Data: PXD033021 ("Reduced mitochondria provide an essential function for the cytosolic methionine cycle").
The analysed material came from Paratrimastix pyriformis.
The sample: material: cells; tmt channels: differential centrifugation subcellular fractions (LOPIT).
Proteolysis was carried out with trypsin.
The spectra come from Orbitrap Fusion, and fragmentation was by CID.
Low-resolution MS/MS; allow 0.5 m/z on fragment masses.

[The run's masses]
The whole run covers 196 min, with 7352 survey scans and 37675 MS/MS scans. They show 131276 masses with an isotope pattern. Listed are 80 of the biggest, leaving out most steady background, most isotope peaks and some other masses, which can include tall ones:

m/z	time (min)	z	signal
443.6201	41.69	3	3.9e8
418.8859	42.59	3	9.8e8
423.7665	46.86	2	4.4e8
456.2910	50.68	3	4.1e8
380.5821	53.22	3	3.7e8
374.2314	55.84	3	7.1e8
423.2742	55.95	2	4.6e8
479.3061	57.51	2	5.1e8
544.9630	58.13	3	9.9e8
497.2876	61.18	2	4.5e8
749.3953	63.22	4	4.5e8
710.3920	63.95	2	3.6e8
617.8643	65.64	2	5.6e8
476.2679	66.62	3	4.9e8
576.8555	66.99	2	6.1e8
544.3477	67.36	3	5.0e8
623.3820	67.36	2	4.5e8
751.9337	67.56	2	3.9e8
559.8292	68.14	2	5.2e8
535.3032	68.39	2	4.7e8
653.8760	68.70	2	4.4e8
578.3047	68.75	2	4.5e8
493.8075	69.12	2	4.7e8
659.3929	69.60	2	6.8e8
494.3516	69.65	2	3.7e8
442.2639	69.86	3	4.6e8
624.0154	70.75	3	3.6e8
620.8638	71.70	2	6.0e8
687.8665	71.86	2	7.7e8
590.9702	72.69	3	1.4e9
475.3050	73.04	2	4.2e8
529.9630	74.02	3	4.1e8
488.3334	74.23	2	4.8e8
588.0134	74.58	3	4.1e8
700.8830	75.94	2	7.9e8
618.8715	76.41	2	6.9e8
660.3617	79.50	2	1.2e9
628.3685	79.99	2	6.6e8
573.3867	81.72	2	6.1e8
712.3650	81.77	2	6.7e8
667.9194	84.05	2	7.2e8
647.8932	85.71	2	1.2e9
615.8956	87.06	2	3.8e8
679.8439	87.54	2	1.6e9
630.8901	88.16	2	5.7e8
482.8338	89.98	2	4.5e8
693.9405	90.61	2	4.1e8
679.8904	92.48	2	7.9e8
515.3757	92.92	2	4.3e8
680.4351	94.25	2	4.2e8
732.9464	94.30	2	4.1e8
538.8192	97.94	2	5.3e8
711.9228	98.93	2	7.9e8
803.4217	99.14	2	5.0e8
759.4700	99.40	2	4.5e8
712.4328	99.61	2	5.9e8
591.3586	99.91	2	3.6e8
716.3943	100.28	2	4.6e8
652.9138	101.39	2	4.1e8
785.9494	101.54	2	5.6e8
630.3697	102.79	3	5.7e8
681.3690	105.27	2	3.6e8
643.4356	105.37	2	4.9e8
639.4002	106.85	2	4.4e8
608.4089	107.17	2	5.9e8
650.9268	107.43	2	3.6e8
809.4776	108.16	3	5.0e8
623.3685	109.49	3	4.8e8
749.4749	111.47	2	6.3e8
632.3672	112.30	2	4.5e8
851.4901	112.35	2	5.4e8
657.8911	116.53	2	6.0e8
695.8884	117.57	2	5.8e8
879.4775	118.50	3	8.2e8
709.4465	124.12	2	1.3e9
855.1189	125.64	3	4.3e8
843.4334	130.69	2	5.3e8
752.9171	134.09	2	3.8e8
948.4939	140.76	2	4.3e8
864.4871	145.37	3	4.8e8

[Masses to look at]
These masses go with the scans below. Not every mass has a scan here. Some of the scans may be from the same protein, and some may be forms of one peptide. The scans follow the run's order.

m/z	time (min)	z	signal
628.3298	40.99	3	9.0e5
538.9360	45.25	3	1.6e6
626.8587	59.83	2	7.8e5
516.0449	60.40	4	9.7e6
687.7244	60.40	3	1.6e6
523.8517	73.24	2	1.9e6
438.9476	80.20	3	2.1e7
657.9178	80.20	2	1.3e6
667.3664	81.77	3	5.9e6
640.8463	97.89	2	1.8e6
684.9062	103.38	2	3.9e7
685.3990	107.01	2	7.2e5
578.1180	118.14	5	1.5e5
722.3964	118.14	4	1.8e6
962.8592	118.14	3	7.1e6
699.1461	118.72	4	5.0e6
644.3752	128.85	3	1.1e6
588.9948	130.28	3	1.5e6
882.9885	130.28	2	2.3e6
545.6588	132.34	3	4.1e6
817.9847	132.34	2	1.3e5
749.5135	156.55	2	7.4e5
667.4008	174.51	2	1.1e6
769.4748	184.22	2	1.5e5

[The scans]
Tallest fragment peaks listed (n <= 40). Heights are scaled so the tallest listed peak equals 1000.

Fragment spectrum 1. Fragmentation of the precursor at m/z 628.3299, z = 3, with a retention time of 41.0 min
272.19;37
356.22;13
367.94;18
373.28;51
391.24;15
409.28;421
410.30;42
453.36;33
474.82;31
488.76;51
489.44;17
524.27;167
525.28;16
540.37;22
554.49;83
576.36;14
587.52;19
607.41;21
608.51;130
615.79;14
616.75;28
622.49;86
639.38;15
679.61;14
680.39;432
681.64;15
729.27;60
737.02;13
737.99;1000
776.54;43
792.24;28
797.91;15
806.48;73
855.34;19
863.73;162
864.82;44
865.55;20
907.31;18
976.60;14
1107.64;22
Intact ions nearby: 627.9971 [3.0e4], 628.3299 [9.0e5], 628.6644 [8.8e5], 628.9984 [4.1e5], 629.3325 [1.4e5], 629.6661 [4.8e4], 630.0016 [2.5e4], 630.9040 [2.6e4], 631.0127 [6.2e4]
Fragment annotation:
272.19 → y2 +PR
409.28 → y3 +H
524.27 → y4 +D
776.54 → y6 +HD
453.36 → b4 2+
976.60 → b5 +A
488.76 → b5 2+
1107.64 → b6 +M
554.49 → b6 2+
680.39 → b8 2+ +HD
737.99 → b9 2+ +D
806.48 → b10 2+ +H
622.49 → precursor-H2O 3+
410.30 → y3 13C
525.28 → y4 13C
Top candidate: (tmt)-K(tmt)FGNAMHDDHPR
ID confidence: 99%
Protein: Cullin-associated NEDD8-dissociated protein 1 (PAPYR_1660, A0ABQ8UUC3)

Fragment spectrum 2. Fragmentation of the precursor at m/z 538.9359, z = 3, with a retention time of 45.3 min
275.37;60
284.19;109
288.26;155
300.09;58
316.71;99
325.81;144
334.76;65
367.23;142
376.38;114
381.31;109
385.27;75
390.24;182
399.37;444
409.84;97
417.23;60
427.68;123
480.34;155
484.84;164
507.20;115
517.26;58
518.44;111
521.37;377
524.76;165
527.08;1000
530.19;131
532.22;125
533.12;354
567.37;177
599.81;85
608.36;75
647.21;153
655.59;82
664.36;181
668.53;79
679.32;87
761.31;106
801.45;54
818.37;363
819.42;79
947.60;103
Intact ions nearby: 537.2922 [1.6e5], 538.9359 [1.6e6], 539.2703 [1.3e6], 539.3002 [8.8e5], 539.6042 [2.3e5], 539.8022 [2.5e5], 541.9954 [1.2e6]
Fragment annotation:
288.26 → y2 +IR
417.23 → y3 +E
532.22 → y4 +D
647.21 → y5 +D
761.31 → y6 +N
381.31 → y6 2+
818.37 → y7 +G
409.84 → y7 2+
524.76 → y9 2+ +TE
367.23 → b1 +(tmt)-H
480.34 → b2 +L
567.37 → b3 +S
284.19 → b3 2+
668.53 → b4 +T
334.76 → b4 2+
399.37 → b5 2+ +E
427.68 → b6 2+ +G
484.84 → b7 2+ +N
599.81 → b9 2+ +DD
664.36 → b10 2+ +E
533.12 → precursor-H2O 3+
819.42 → y7 13C
Top candidate: (tmt)-HLSTEGNDDEIR
ID confidence: 99%
Protein: Cullin-associated NEDD8-dissociated protein 1 (PAPYR_1660, A0ABQ8UUC3)

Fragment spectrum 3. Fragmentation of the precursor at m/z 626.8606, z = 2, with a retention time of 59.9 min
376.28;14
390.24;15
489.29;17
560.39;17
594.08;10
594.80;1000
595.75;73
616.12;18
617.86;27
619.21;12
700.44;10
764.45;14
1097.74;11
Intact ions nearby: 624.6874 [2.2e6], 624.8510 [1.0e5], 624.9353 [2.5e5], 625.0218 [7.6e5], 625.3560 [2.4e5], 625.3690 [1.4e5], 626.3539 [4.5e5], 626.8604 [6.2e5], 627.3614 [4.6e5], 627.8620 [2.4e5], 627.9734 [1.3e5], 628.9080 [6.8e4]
Fragment annotation:
376.28 → y1 +K(tmt)
390.24 → b1 +(tmt)-C(cam)
489.29 → b2 +V
617.86 → precursor-H2O 2+
Top candidate: (tmt)-C(cam)VAAM(ox)VK(tmt)
ID confidence: 90%
Protein: Cullin-associated NEDD8-dissociated protein 1 (PAPYR_1660, A0ABQ8UUC3)

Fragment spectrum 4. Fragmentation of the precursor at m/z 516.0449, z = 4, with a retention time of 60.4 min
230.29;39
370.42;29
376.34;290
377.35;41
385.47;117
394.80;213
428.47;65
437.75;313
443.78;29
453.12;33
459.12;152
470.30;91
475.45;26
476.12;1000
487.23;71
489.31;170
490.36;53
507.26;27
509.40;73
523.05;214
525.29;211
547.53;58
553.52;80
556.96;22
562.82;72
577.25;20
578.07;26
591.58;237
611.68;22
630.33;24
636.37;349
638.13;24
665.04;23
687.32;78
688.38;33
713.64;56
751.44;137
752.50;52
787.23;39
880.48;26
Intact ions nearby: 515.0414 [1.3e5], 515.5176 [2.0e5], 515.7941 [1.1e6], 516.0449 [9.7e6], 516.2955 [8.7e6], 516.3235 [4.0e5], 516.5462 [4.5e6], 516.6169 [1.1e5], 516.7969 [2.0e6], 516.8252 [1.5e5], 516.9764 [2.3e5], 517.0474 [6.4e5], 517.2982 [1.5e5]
Fragment annotation:
489.31 → y2 +IK(tmt)
636.37 → y3 +F
751.44 → y4 +D
880.48 → y5 +E
509.40 → y6 2+ +H
487.23 → b2 +(tmt)-QE
687.32 → b4 +AE
523.05 → b5 2+ +K(tmt)
591.58 → b6 2+ +H
394.80 → b6 3+
437.75 → b7 3+ +E
476.12 → b8 3+ +D
376.34 → y1 or y4 2+
459.12 → y7 3+ or a2
490.36 → y2 13C
688.38 → b4 13C
Top candidate: (tmt)-QEAEK(tmt)HEDFIK(tmt)
ID confidence: 99%
Protein: Cullin-associated NEDD8-dissociated protein 1 (PAPYR_1660, A0ABQ8UUC3)

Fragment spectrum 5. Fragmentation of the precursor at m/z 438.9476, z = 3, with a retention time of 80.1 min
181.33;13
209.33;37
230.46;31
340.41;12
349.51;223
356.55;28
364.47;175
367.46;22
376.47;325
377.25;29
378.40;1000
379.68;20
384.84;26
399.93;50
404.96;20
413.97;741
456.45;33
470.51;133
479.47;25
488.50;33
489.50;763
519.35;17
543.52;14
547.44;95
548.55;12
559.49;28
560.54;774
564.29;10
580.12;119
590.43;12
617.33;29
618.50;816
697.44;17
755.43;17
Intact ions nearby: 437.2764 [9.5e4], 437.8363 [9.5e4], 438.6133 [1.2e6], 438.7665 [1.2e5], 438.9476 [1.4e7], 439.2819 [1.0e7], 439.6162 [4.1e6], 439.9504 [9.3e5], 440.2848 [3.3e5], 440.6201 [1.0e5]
Fragment annotation:
376.47 → y1 +K(tmt)
489.50 → y2 +L
560.54 → y3 +A
349.51 → y4 2+ +H
384.84 → y5 2+ +A
547.44 → b3 +(tmt)-FGI
618.50 → b4 +A
378.40 → b5 2+ +H
413.97 → b6 2+ +A
470.51 → b7 2+ +L
404.96 → b6-H2O 2+
548.55 → b3 13C
Top candidate: (tmt)-FGIAHALK(tmt)
ID confidence: 99%
Protein: Cullin-associated NEDD8-dissociated protein 1 (PAPYR_1660, A0ABQ8UUC3)

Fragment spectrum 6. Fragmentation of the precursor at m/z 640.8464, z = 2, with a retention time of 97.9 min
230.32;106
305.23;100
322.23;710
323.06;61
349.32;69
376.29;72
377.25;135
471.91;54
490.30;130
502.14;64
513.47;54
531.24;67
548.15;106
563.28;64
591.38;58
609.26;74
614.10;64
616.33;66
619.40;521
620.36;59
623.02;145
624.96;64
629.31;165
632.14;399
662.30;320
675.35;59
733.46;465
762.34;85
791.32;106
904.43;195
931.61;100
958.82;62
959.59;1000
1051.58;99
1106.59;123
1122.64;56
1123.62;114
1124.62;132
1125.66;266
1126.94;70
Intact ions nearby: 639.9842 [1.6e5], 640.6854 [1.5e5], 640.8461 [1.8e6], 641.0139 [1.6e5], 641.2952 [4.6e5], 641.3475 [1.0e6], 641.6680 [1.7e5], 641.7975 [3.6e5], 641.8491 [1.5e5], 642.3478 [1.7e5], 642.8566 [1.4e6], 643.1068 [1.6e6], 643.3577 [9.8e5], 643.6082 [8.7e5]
Fragment annotation:
322.23 → y2 +FR
548.15 → y4 +PE
662.30 → y5 +N
791.32 → y6 +E
904.43 → y7 +L
377.25 → b1 +(tmt)-F
490.30 → b2 +L
619.40 → b3 +E
733.46 → b4 +N
959.59 → b6 +PE
1106.59 → b7 +F
305.23 → y2-NH3
531.24 → y4-NH3
349.32 → a1
591.38 → a3
931.61 → a6
632.14 → precursor-H2O 2+
620.36 → b3 13C
Top candidate: (tmt)-FLENPEFR
ID confidence: 99%
Protein: Glutamine synthetase (PAPYR_4158, A0ABQ8USP6)

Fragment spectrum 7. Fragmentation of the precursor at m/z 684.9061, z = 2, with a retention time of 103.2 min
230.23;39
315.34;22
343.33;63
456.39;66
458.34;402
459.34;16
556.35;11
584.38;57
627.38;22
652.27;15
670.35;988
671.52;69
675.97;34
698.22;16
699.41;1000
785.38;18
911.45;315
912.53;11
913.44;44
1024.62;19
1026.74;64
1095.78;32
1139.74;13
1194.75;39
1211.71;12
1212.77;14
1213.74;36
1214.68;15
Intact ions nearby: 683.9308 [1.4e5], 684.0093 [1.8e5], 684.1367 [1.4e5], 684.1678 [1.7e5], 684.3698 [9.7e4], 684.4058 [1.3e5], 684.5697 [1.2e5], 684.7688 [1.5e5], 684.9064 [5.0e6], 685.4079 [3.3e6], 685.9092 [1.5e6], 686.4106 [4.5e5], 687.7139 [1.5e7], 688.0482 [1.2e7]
Fragment annotation:
458.34 → y4
670.35 → y6 +PD
913.44 → y8 +QD
1026.74 → y9 +L
343.33 → b1 +(tmt)-L
456.39 → b2 +L
584.38 → b3 +Q
699.41 → b4 +D
911.45 → b6 +PD
1024.62 → b7 +L
1095.78 → b8 +A
1194.75 → b9 +V
315.34 → a1
675.97 → precursor-H2O 2+
459.34 → y4 13C
912.53 → b6 13C
Top candidate: (tmt)-LLQDPDLAVR
ID confidence: 99%
Protein: Cullin-associated NEDD8-dissociated protein 1 (PAPYR_1660, A0ABQ8UUC3)

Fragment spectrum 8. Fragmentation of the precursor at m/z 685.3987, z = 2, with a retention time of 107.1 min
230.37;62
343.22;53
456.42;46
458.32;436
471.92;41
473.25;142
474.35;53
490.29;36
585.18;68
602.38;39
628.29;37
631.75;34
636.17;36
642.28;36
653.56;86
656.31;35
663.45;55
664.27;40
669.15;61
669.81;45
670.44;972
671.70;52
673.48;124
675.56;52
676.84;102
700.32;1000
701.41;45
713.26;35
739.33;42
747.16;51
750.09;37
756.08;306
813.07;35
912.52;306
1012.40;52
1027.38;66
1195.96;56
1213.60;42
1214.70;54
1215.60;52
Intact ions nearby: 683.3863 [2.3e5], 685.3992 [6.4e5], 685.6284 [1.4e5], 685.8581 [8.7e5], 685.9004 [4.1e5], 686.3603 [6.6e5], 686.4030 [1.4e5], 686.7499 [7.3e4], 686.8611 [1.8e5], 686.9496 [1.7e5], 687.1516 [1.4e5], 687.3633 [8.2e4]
Against scan 7, this peptide measures about 0.99 Da heavier. The peaks in common include scan 7's b1, b2, y4 and y6.
Fragment annotation:
458.32 → y4
670.44 → y6 +PD
343.22 → b1 +(tmt)-L
456.42 → b2 +L
700.32 → b4 +Q(deam)D
912.52 → b6 +PD
653.56 → y6-NH3
701.41 → b4 13C
Top candidate: (tmt)-LLQ(deam)DPDLAVR
ID confidence: 99%
Protein: Cullin-associated NEDD8-dissociated protein 1 (PAPYR_1660, A0ABQ8UUC3)

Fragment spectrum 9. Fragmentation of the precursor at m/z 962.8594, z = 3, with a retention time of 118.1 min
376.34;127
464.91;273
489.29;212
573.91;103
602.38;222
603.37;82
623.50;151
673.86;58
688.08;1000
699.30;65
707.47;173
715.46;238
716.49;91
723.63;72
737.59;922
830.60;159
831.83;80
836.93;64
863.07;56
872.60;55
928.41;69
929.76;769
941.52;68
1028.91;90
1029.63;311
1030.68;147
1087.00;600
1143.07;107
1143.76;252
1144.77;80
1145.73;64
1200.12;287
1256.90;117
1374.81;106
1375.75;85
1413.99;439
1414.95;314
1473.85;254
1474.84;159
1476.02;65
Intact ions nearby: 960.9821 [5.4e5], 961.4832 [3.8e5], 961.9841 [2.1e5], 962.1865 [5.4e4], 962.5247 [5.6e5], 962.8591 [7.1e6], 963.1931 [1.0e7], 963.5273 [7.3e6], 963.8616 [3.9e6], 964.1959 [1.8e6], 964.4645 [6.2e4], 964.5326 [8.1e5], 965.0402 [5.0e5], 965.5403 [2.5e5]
Fragment annotation:
376.34 → y1 +K(tmt)
489.29 → y2 +I
602.38 → y3 +I
715.46 → y4 +I
830.60 → y5 +D
1029.63 → y7 +AQ
1413.99 → y11
707.47 → y11 2+
928.41 → b7
464.91 → b7 2+
573.91 → b9 2+ +AF
623.50 → b10 2+ +V
1374.81 → b11 +E
688.08 → b11 2+
1473.85 → b12 +V
737.59 → b12 2+
929.76 → b16 2+
1087.00 → b19 2+ +AQD
1143.07 → b20 2+ +I
941.52 → y6-NH3
1028.91 → b18 2+ or y17-H2O 2+
603.37 → y3 13C
716.49 → y4 13C
1030.68 → y7 13C
1375.75 → b11 13C
1414.95 → y11 13C
1474.84 → b12 13C
Top candidate: (tmt)-EGRPSGDAFVEVPTADAQDIIIK(tmt)
ID confidence: 99%
Protein: Epithelial splicing regulatory protein 2 (PAPYR_3049, A0ABQ8UNQ8)

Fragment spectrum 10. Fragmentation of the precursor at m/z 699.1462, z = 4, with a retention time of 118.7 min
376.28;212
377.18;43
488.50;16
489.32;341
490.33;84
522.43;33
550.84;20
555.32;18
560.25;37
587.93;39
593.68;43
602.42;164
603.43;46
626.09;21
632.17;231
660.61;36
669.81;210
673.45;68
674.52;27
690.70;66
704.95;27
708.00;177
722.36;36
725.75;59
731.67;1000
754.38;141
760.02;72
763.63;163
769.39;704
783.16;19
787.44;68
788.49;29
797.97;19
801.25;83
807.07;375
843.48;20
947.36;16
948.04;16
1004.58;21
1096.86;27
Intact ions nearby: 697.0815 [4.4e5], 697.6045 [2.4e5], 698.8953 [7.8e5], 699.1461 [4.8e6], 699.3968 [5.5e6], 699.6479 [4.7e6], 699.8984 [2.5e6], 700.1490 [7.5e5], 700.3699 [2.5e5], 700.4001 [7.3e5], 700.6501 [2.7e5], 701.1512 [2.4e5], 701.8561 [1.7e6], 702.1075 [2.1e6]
Fragment annotation:
376.28 → y1 +K(tmt)
489.32 → y2 +L
602.42 → y3 +L
673.45 → y4 +A
787.44 → y5 +N
704.95 → b10 2+
754.38 → b11 2+ +V
632.17 → b15 3+
669.81 → b16 3+ +L
708.00 → b17 3+ +N
731.67 → b18 3+ +A
807.07 → b20 3+ +LL
769.39 → b19 3+ or y5-H2O
377.18 → y1 13C
490.33 → y2 13C
603.43 → y3 13C
674.52 → y4 13C
788.49 → y5 13C
Top candidate: (tmt)-INNNDRDISHVGLTDLNALLK(tmt)
ID confidence: 99%
Protein: Cullin-associated NEDD8-dissociated protein 1 (PAPYR_1660, A0ABQ8UUC3)

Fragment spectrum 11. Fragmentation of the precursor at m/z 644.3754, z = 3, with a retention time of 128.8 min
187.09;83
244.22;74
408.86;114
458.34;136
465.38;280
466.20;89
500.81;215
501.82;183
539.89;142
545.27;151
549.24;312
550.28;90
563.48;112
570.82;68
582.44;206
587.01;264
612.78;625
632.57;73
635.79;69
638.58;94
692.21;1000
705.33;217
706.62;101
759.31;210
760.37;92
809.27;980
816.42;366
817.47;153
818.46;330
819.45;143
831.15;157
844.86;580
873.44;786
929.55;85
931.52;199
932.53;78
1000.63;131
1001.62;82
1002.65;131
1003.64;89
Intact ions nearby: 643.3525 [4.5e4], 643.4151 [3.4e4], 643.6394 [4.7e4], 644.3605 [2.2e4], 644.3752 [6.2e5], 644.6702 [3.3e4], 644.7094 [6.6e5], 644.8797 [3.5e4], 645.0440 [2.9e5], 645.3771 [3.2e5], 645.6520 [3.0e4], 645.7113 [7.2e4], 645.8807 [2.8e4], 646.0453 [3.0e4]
Fragment annotation:
187.09 → y2 +PA
244.22 → y3 +G
549.24 → y6 +PHA
705.33 → y7 +R
818.46 → y8 +L
931.52 → y9 +L
1002.65 → y10 +A
587.01 → y12 2+ +GL
545.27 → b3 +(tmt)-MAL
759.31 → b5 +VD
816.42 → b6 +G
408.86 → b6 2+
929.55 → b7 +L
465.38 → b7 2+
1000.63 → b8 +A
692.21 → b11 2+ +LLR
809.27 → b13 2+ +PH
539.89 → b13 3+
844.86 → b14 2+ +A
563.48 → b14 3+
873.44 → b15 2+ +G
582.44 → b15 3+
500.81 → b8 2+ or y15 3+
638.58 → precursor-H2O 3+
550.28 → y6 13C
760.37 → b5 13C
817.47 → b6 13C
819.45 → y8 13C
932.53 → y9 13C
1001.62 → b8 13C
1003.64 → y10 13C
Top candidate: (tmt)-MALVDGLALLRPHAGPA
ID confidence: 99%
Protein: Cullin-associated NEDD8-dissociated protein 1 (PAPYR_1660, A0ABQ8UUC3)

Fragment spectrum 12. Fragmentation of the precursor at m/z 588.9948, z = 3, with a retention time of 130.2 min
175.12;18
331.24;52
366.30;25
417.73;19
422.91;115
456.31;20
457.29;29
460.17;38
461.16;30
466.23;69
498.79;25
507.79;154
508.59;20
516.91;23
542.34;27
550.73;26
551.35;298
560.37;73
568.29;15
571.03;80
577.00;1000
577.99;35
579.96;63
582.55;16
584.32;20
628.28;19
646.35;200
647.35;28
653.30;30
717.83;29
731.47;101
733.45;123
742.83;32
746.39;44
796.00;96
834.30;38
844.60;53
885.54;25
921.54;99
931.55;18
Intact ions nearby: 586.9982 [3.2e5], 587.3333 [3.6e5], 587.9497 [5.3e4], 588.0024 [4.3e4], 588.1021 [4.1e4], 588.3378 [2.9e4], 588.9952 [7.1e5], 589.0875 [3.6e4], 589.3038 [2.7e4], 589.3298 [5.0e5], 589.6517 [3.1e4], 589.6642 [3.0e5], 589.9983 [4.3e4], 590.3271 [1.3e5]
Fragment annotation:
175.12 → y1 +R
331.24 → y3 +GV
460.17 → y4 +E
646.35 → y6 +GE
733.45 → y7 +S
834.30 → y8 +T
921.54 → y9 +S
731.47 → b4
844.60 → b5 +L
422.91 → b5 2+
516.91 → b7 2+ +ST
560.37 → b8 2+ +S
653.30 → b10 2+ +GE
717.83 → b11 2+ +E
746.39 → b12 2+ +G
796.00 → b13 2+ +V
507.79 → b7-H2O 2+
551.35 → b8-H2O 2+
579.96 → b9-H2O 2+
647.35 → y6 13C
Top candidate: (tmt)-LLQFLSTSGEEGVR
ID confidence: 99%
Protein: Cullin-associated NEDD8-dissociated protein 1 (PAPYR_1660, A0ABQ8UUC3)

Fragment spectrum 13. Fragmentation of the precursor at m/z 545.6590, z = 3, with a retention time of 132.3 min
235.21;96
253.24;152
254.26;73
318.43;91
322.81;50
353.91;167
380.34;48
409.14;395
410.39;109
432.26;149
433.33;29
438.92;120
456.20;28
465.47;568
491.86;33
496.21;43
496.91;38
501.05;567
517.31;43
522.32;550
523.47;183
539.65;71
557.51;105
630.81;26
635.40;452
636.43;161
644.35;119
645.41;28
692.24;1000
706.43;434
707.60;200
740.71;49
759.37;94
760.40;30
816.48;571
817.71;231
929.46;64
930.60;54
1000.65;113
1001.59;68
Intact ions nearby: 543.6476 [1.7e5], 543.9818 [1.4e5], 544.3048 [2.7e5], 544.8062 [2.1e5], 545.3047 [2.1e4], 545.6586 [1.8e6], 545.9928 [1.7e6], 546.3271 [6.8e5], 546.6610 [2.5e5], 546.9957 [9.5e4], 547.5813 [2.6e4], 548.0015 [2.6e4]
Compared with scan 11, the neutral mass is about 296.15 Da lighter. Shared peaks include scan 11's b5, b6, b7, b7 2+, b8 and b11 2+. Moved by the same mass: that scan's y6 to 253.24 (y2 here), y7 to 409.14 (y3 here), y8 to 522.32 (y4 here), y9 to 635.40 (y5 here), y10 to 706.43 (y6 here).
Fragment annotation:
253.24 → y2 +PH
409.14 → y3 +R
522.32 → y4 +L
635.40 → y5 +L
318.43 → y5 2+
706.43 → y6 +A
353.91 → y6 2+
438.92 → y8 2+ +GL
496.21 → y9 2+ +D
432.26 → b2 +(tmt)-MA
644.35 → b4 +LV
759.37 → b5 +D
816.48 → b6 +G
929.46 → b7 +L
465.47 → b7 2+
1000.65 → b8 +A
501.05 → b8 2+
557.51 → b9 2+ +L
692.24 → b11 2+ +LR
740.71 → b12 2+ +P
235.21 → y2-H2O
456.20 → b7-H2O 2+
491.86 → b8-H2O 2+
517.31 → a3
539.65 → precursor-H2O 3+
433.33 → b2 13C
523.47 → y4 13C
636.43 → y5 13C
645.41 → b4 13C
707.60 → y6 13C
760.40 → b5 13C
1001.59 → b8 13C
Top candidate: (tmt)-MALVDGLALLRPH
ID confidence: 99%
Protein: Cullin-associated NEDD8-dissociated protein 1 (PAPYR_1660, A0ABQ8UUC3)

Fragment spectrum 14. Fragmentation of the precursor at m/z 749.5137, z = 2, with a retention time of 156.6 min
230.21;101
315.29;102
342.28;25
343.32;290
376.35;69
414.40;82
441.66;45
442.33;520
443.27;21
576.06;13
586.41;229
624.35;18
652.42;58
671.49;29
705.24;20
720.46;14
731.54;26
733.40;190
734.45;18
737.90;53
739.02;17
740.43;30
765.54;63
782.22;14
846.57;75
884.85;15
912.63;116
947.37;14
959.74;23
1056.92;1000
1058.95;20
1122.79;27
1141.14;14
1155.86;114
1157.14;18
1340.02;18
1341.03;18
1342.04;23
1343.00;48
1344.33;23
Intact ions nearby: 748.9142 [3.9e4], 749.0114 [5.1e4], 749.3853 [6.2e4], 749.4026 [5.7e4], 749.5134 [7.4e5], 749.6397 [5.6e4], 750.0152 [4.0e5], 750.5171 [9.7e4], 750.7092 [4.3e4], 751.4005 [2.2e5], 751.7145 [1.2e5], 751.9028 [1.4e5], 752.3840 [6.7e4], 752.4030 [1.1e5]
Fragment annotation:
376.35 → y1 +K(tmt)
586.41 → y3 +PL
733.40 → y4 +F
846.57 → y5 +I
959.74 → y6 +I
1056.92 → y7 +P
1155.86 → y8 +V
343.32 → b1 +(tmt)-L
442.33 → b2 +V
652.42 → b4 +PI
765.54 → b5 +I
912.63 → b6 +F
1122.79 → b8 +PL
315.29 → a1
414.40 → a2
740.43 → precursor-H2O 2+
443.27 → b2 13C
734.45 → y4 13C
Top candidate: (tmt)-LVPIIFPLK(tmt)
ID confidence: 99%
Protein: Ubiquitin-like domain-containing protein (PAPYR_2161, A0ABQ8UXT8)

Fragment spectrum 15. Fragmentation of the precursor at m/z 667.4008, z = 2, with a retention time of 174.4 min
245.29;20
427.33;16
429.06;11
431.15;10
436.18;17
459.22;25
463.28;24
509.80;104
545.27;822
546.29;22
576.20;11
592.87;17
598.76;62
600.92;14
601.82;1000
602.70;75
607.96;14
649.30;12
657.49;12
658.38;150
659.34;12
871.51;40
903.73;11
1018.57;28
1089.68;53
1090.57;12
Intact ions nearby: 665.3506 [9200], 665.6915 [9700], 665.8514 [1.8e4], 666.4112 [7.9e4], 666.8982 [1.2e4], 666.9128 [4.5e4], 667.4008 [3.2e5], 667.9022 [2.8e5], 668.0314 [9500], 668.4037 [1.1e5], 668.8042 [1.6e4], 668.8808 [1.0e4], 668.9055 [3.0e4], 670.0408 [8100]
Fragment annotation:
245.29 → y2 +LL
463.28 → y4 +FA
459.22 → b3 +(tmt)-ASA
871.51 → b7
1018.57 → b8 +F
1089.68 → b9 +A
658.38 → precursor-H2O 2+
1090.57 → b9 13C
Top candidate: (tmt)-ASAPTTLFALL
ID confidence: 90%
Protein: Cullin-associated NEDD8-dissociated protein 1 (PAPYR_1660, A0ABQ8UUC3)

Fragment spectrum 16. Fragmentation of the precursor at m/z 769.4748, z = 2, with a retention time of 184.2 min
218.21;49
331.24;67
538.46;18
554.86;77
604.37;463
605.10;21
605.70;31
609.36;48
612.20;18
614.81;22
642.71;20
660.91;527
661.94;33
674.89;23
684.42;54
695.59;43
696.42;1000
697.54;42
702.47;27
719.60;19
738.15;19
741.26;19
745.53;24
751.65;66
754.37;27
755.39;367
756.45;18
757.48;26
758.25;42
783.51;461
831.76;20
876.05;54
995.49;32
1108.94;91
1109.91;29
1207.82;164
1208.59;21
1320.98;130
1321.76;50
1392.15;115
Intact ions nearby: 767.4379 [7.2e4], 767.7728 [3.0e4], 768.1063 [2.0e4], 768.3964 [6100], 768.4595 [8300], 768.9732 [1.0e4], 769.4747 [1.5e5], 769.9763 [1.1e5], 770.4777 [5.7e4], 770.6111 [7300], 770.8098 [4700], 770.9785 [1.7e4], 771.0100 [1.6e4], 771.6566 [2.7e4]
Fragment annotation:
218.21 → y2 +AQ
331.24 → y3 +L
755.39 → y7
684.42 → b4
783.51 → b5 +V
995.49 → b7 +PD
1108.94 → b8 +L
1207.82 → b9 +V
1320.98 → b10 +L
1392.15 → b11 +A
756.45 → y7 13C
1109.91 → b8 13C
Top candidate: (tmt)-LVELVPDLVLAQ
ID confidence: 99%
Protein: Cullin-associated NEDD8-dissociated protein 1 (PAPYR_1660, A0ABQ8UUC3)

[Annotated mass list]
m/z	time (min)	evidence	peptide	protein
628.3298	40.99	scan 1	(tmt)-K(tmt)FGNAMHDDHPR	Cullin-associated NEDD8-dissociated protein 1 (A0ABQ8UUC3)
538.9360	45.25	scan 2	(tmt)-HLSTEGNDDEIR	Cullin-associated NEDD8-dissociated protein 1 (A0ABQ8UUC3)
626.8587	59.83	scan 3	(tmt)-C(cam)VAAM(ox)VK(tmt)	Cullin-associated NEDD8-dissociated protein 1 (A0ABQ8UUC3)
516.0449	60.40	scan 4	(tmt)-QEAEK(tmt)HEDFIK(tmt)	Cullin-associated NEDD8-dissociated protein 1 (A0ABQ8UUC3)
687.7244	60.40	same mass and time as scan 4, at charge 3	(tmt)-QEAEK(tmt)HEDFIK(tmt)	Cullin-associated NEDD8-dissociated protein 1 (A0ABQ8UUC3)
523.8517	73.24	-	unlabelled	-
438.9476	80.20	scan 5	(tmt)-FGIAHALK(tmt)	Cullin-associated NEDD8-dissociated protein 1 (A0ABQ8UUC3)
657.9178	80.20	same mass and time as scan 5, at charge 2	(tmt)-FGIAHALK(tmt)	Cullin-associated NEDD8-dissociated protein 1 (A0ABQ8UUC3)
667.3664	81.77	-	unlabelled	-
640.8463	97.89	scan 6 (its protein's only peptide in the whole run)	(tmt)-FLENPEFR	Glutamine synthetase (A0ABQ8USP6) (rests on one peptide)
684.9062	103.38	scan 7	(tmt)-LLQDPDLAVR	Cullin-associated NEDD8-dissociated protein 1 (A0ABQ8UUC3)
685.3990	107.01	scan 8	(tmt)-LLQ(deam)DPDLAVR	Cullin-associated NEDD8-dissociated protein 1 (A0ABQ8UUC3)
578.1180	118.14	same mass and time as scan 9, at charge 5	(tmt)-EGRPSGDAFVEVPTADAQDIIIK(tmt)	Epithelial splicing regulatory protein 2 (A0ABQ8UNQ8)
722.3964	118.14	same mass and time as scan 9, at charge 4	(tmt)-EGRPSGDAFVEVPTADAQDIIIK(tmt)	Epithelial splicing regulatory protein 2 (A0ABQ8UNQ8)
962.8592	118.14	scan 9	(tmt)-EGRPSGDAFVEVPTADAQDIIIK(tmt)	Epithelial splicing regulatory protein 2 (A0ABQ8UNQ8)
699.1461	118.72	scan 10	(tmt)-INNNDRDISHVGLTDLNALLK(tmt)	Cullin-associated NEDD8-dissociated protein 1 (A0ABQ8UUC3)
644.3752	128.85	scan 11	(tmt)-MALVDGLALLRPHAGPA	Cullin-associated NEDD8-dissociated protein 1 (A0ABQ8UUC3)
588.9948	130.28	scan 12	(tmt)-LLQFLSTSGEEGVR	Cullin-associated NEDD8-dissociated protein 1 (A0ABQ8UUC3)
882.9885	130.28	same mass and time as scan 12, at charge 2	(tmt)-LLQFLSTSGEEGVR	Cullin-associated NEDD8-dissociated protein 1 (A0ABQ8UUC3)
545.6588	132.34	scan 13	(tmt)-MALVDGLALLRPH	Cullin-associated NEDD8-dissociated protein 1 (A0ABQ8UUC3)
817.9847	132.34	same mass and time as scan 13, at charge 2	(tmt)-MALVDGLALLRPH	Cullin-associated NEDD8-dissociated protein 1 (A0ABQ8UUC3)
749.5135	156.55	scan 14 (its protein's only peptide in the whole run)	(tmt)-LVPIIFPLK(tmt)	Ubiquitin-like domain-containing protein (A0ABQ8UXT8) (rests on one peptide)
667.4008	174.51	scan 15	(tmt)-ASAPTTLFALL	Cullin-associated NEDD8-dissociated protein 1 (A0ABQ8UUC3)
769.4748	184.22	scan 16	(tmt)-LVELVPDLVLAQ	Cullin-associated NEDD8-dissociated protein 1 (A0ABQ8UUC3)

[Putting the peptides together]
- Scans 1, 2, 3, 4, 5, 7, 8, 10, 11, 12, 13, 15 and 16: 12 peptides of Cullin-associated NEDD8-dissociated protein 1 (PAPYR_1660, A0ABQ8UUC3). These scans cover residues 19-39, 161-172, 263-274, 409-425, 533-539, 894-904, 1006-1019, 1054-1061, 1085-1094, 1201-1212 and 1239-1249 of its 1309 residues.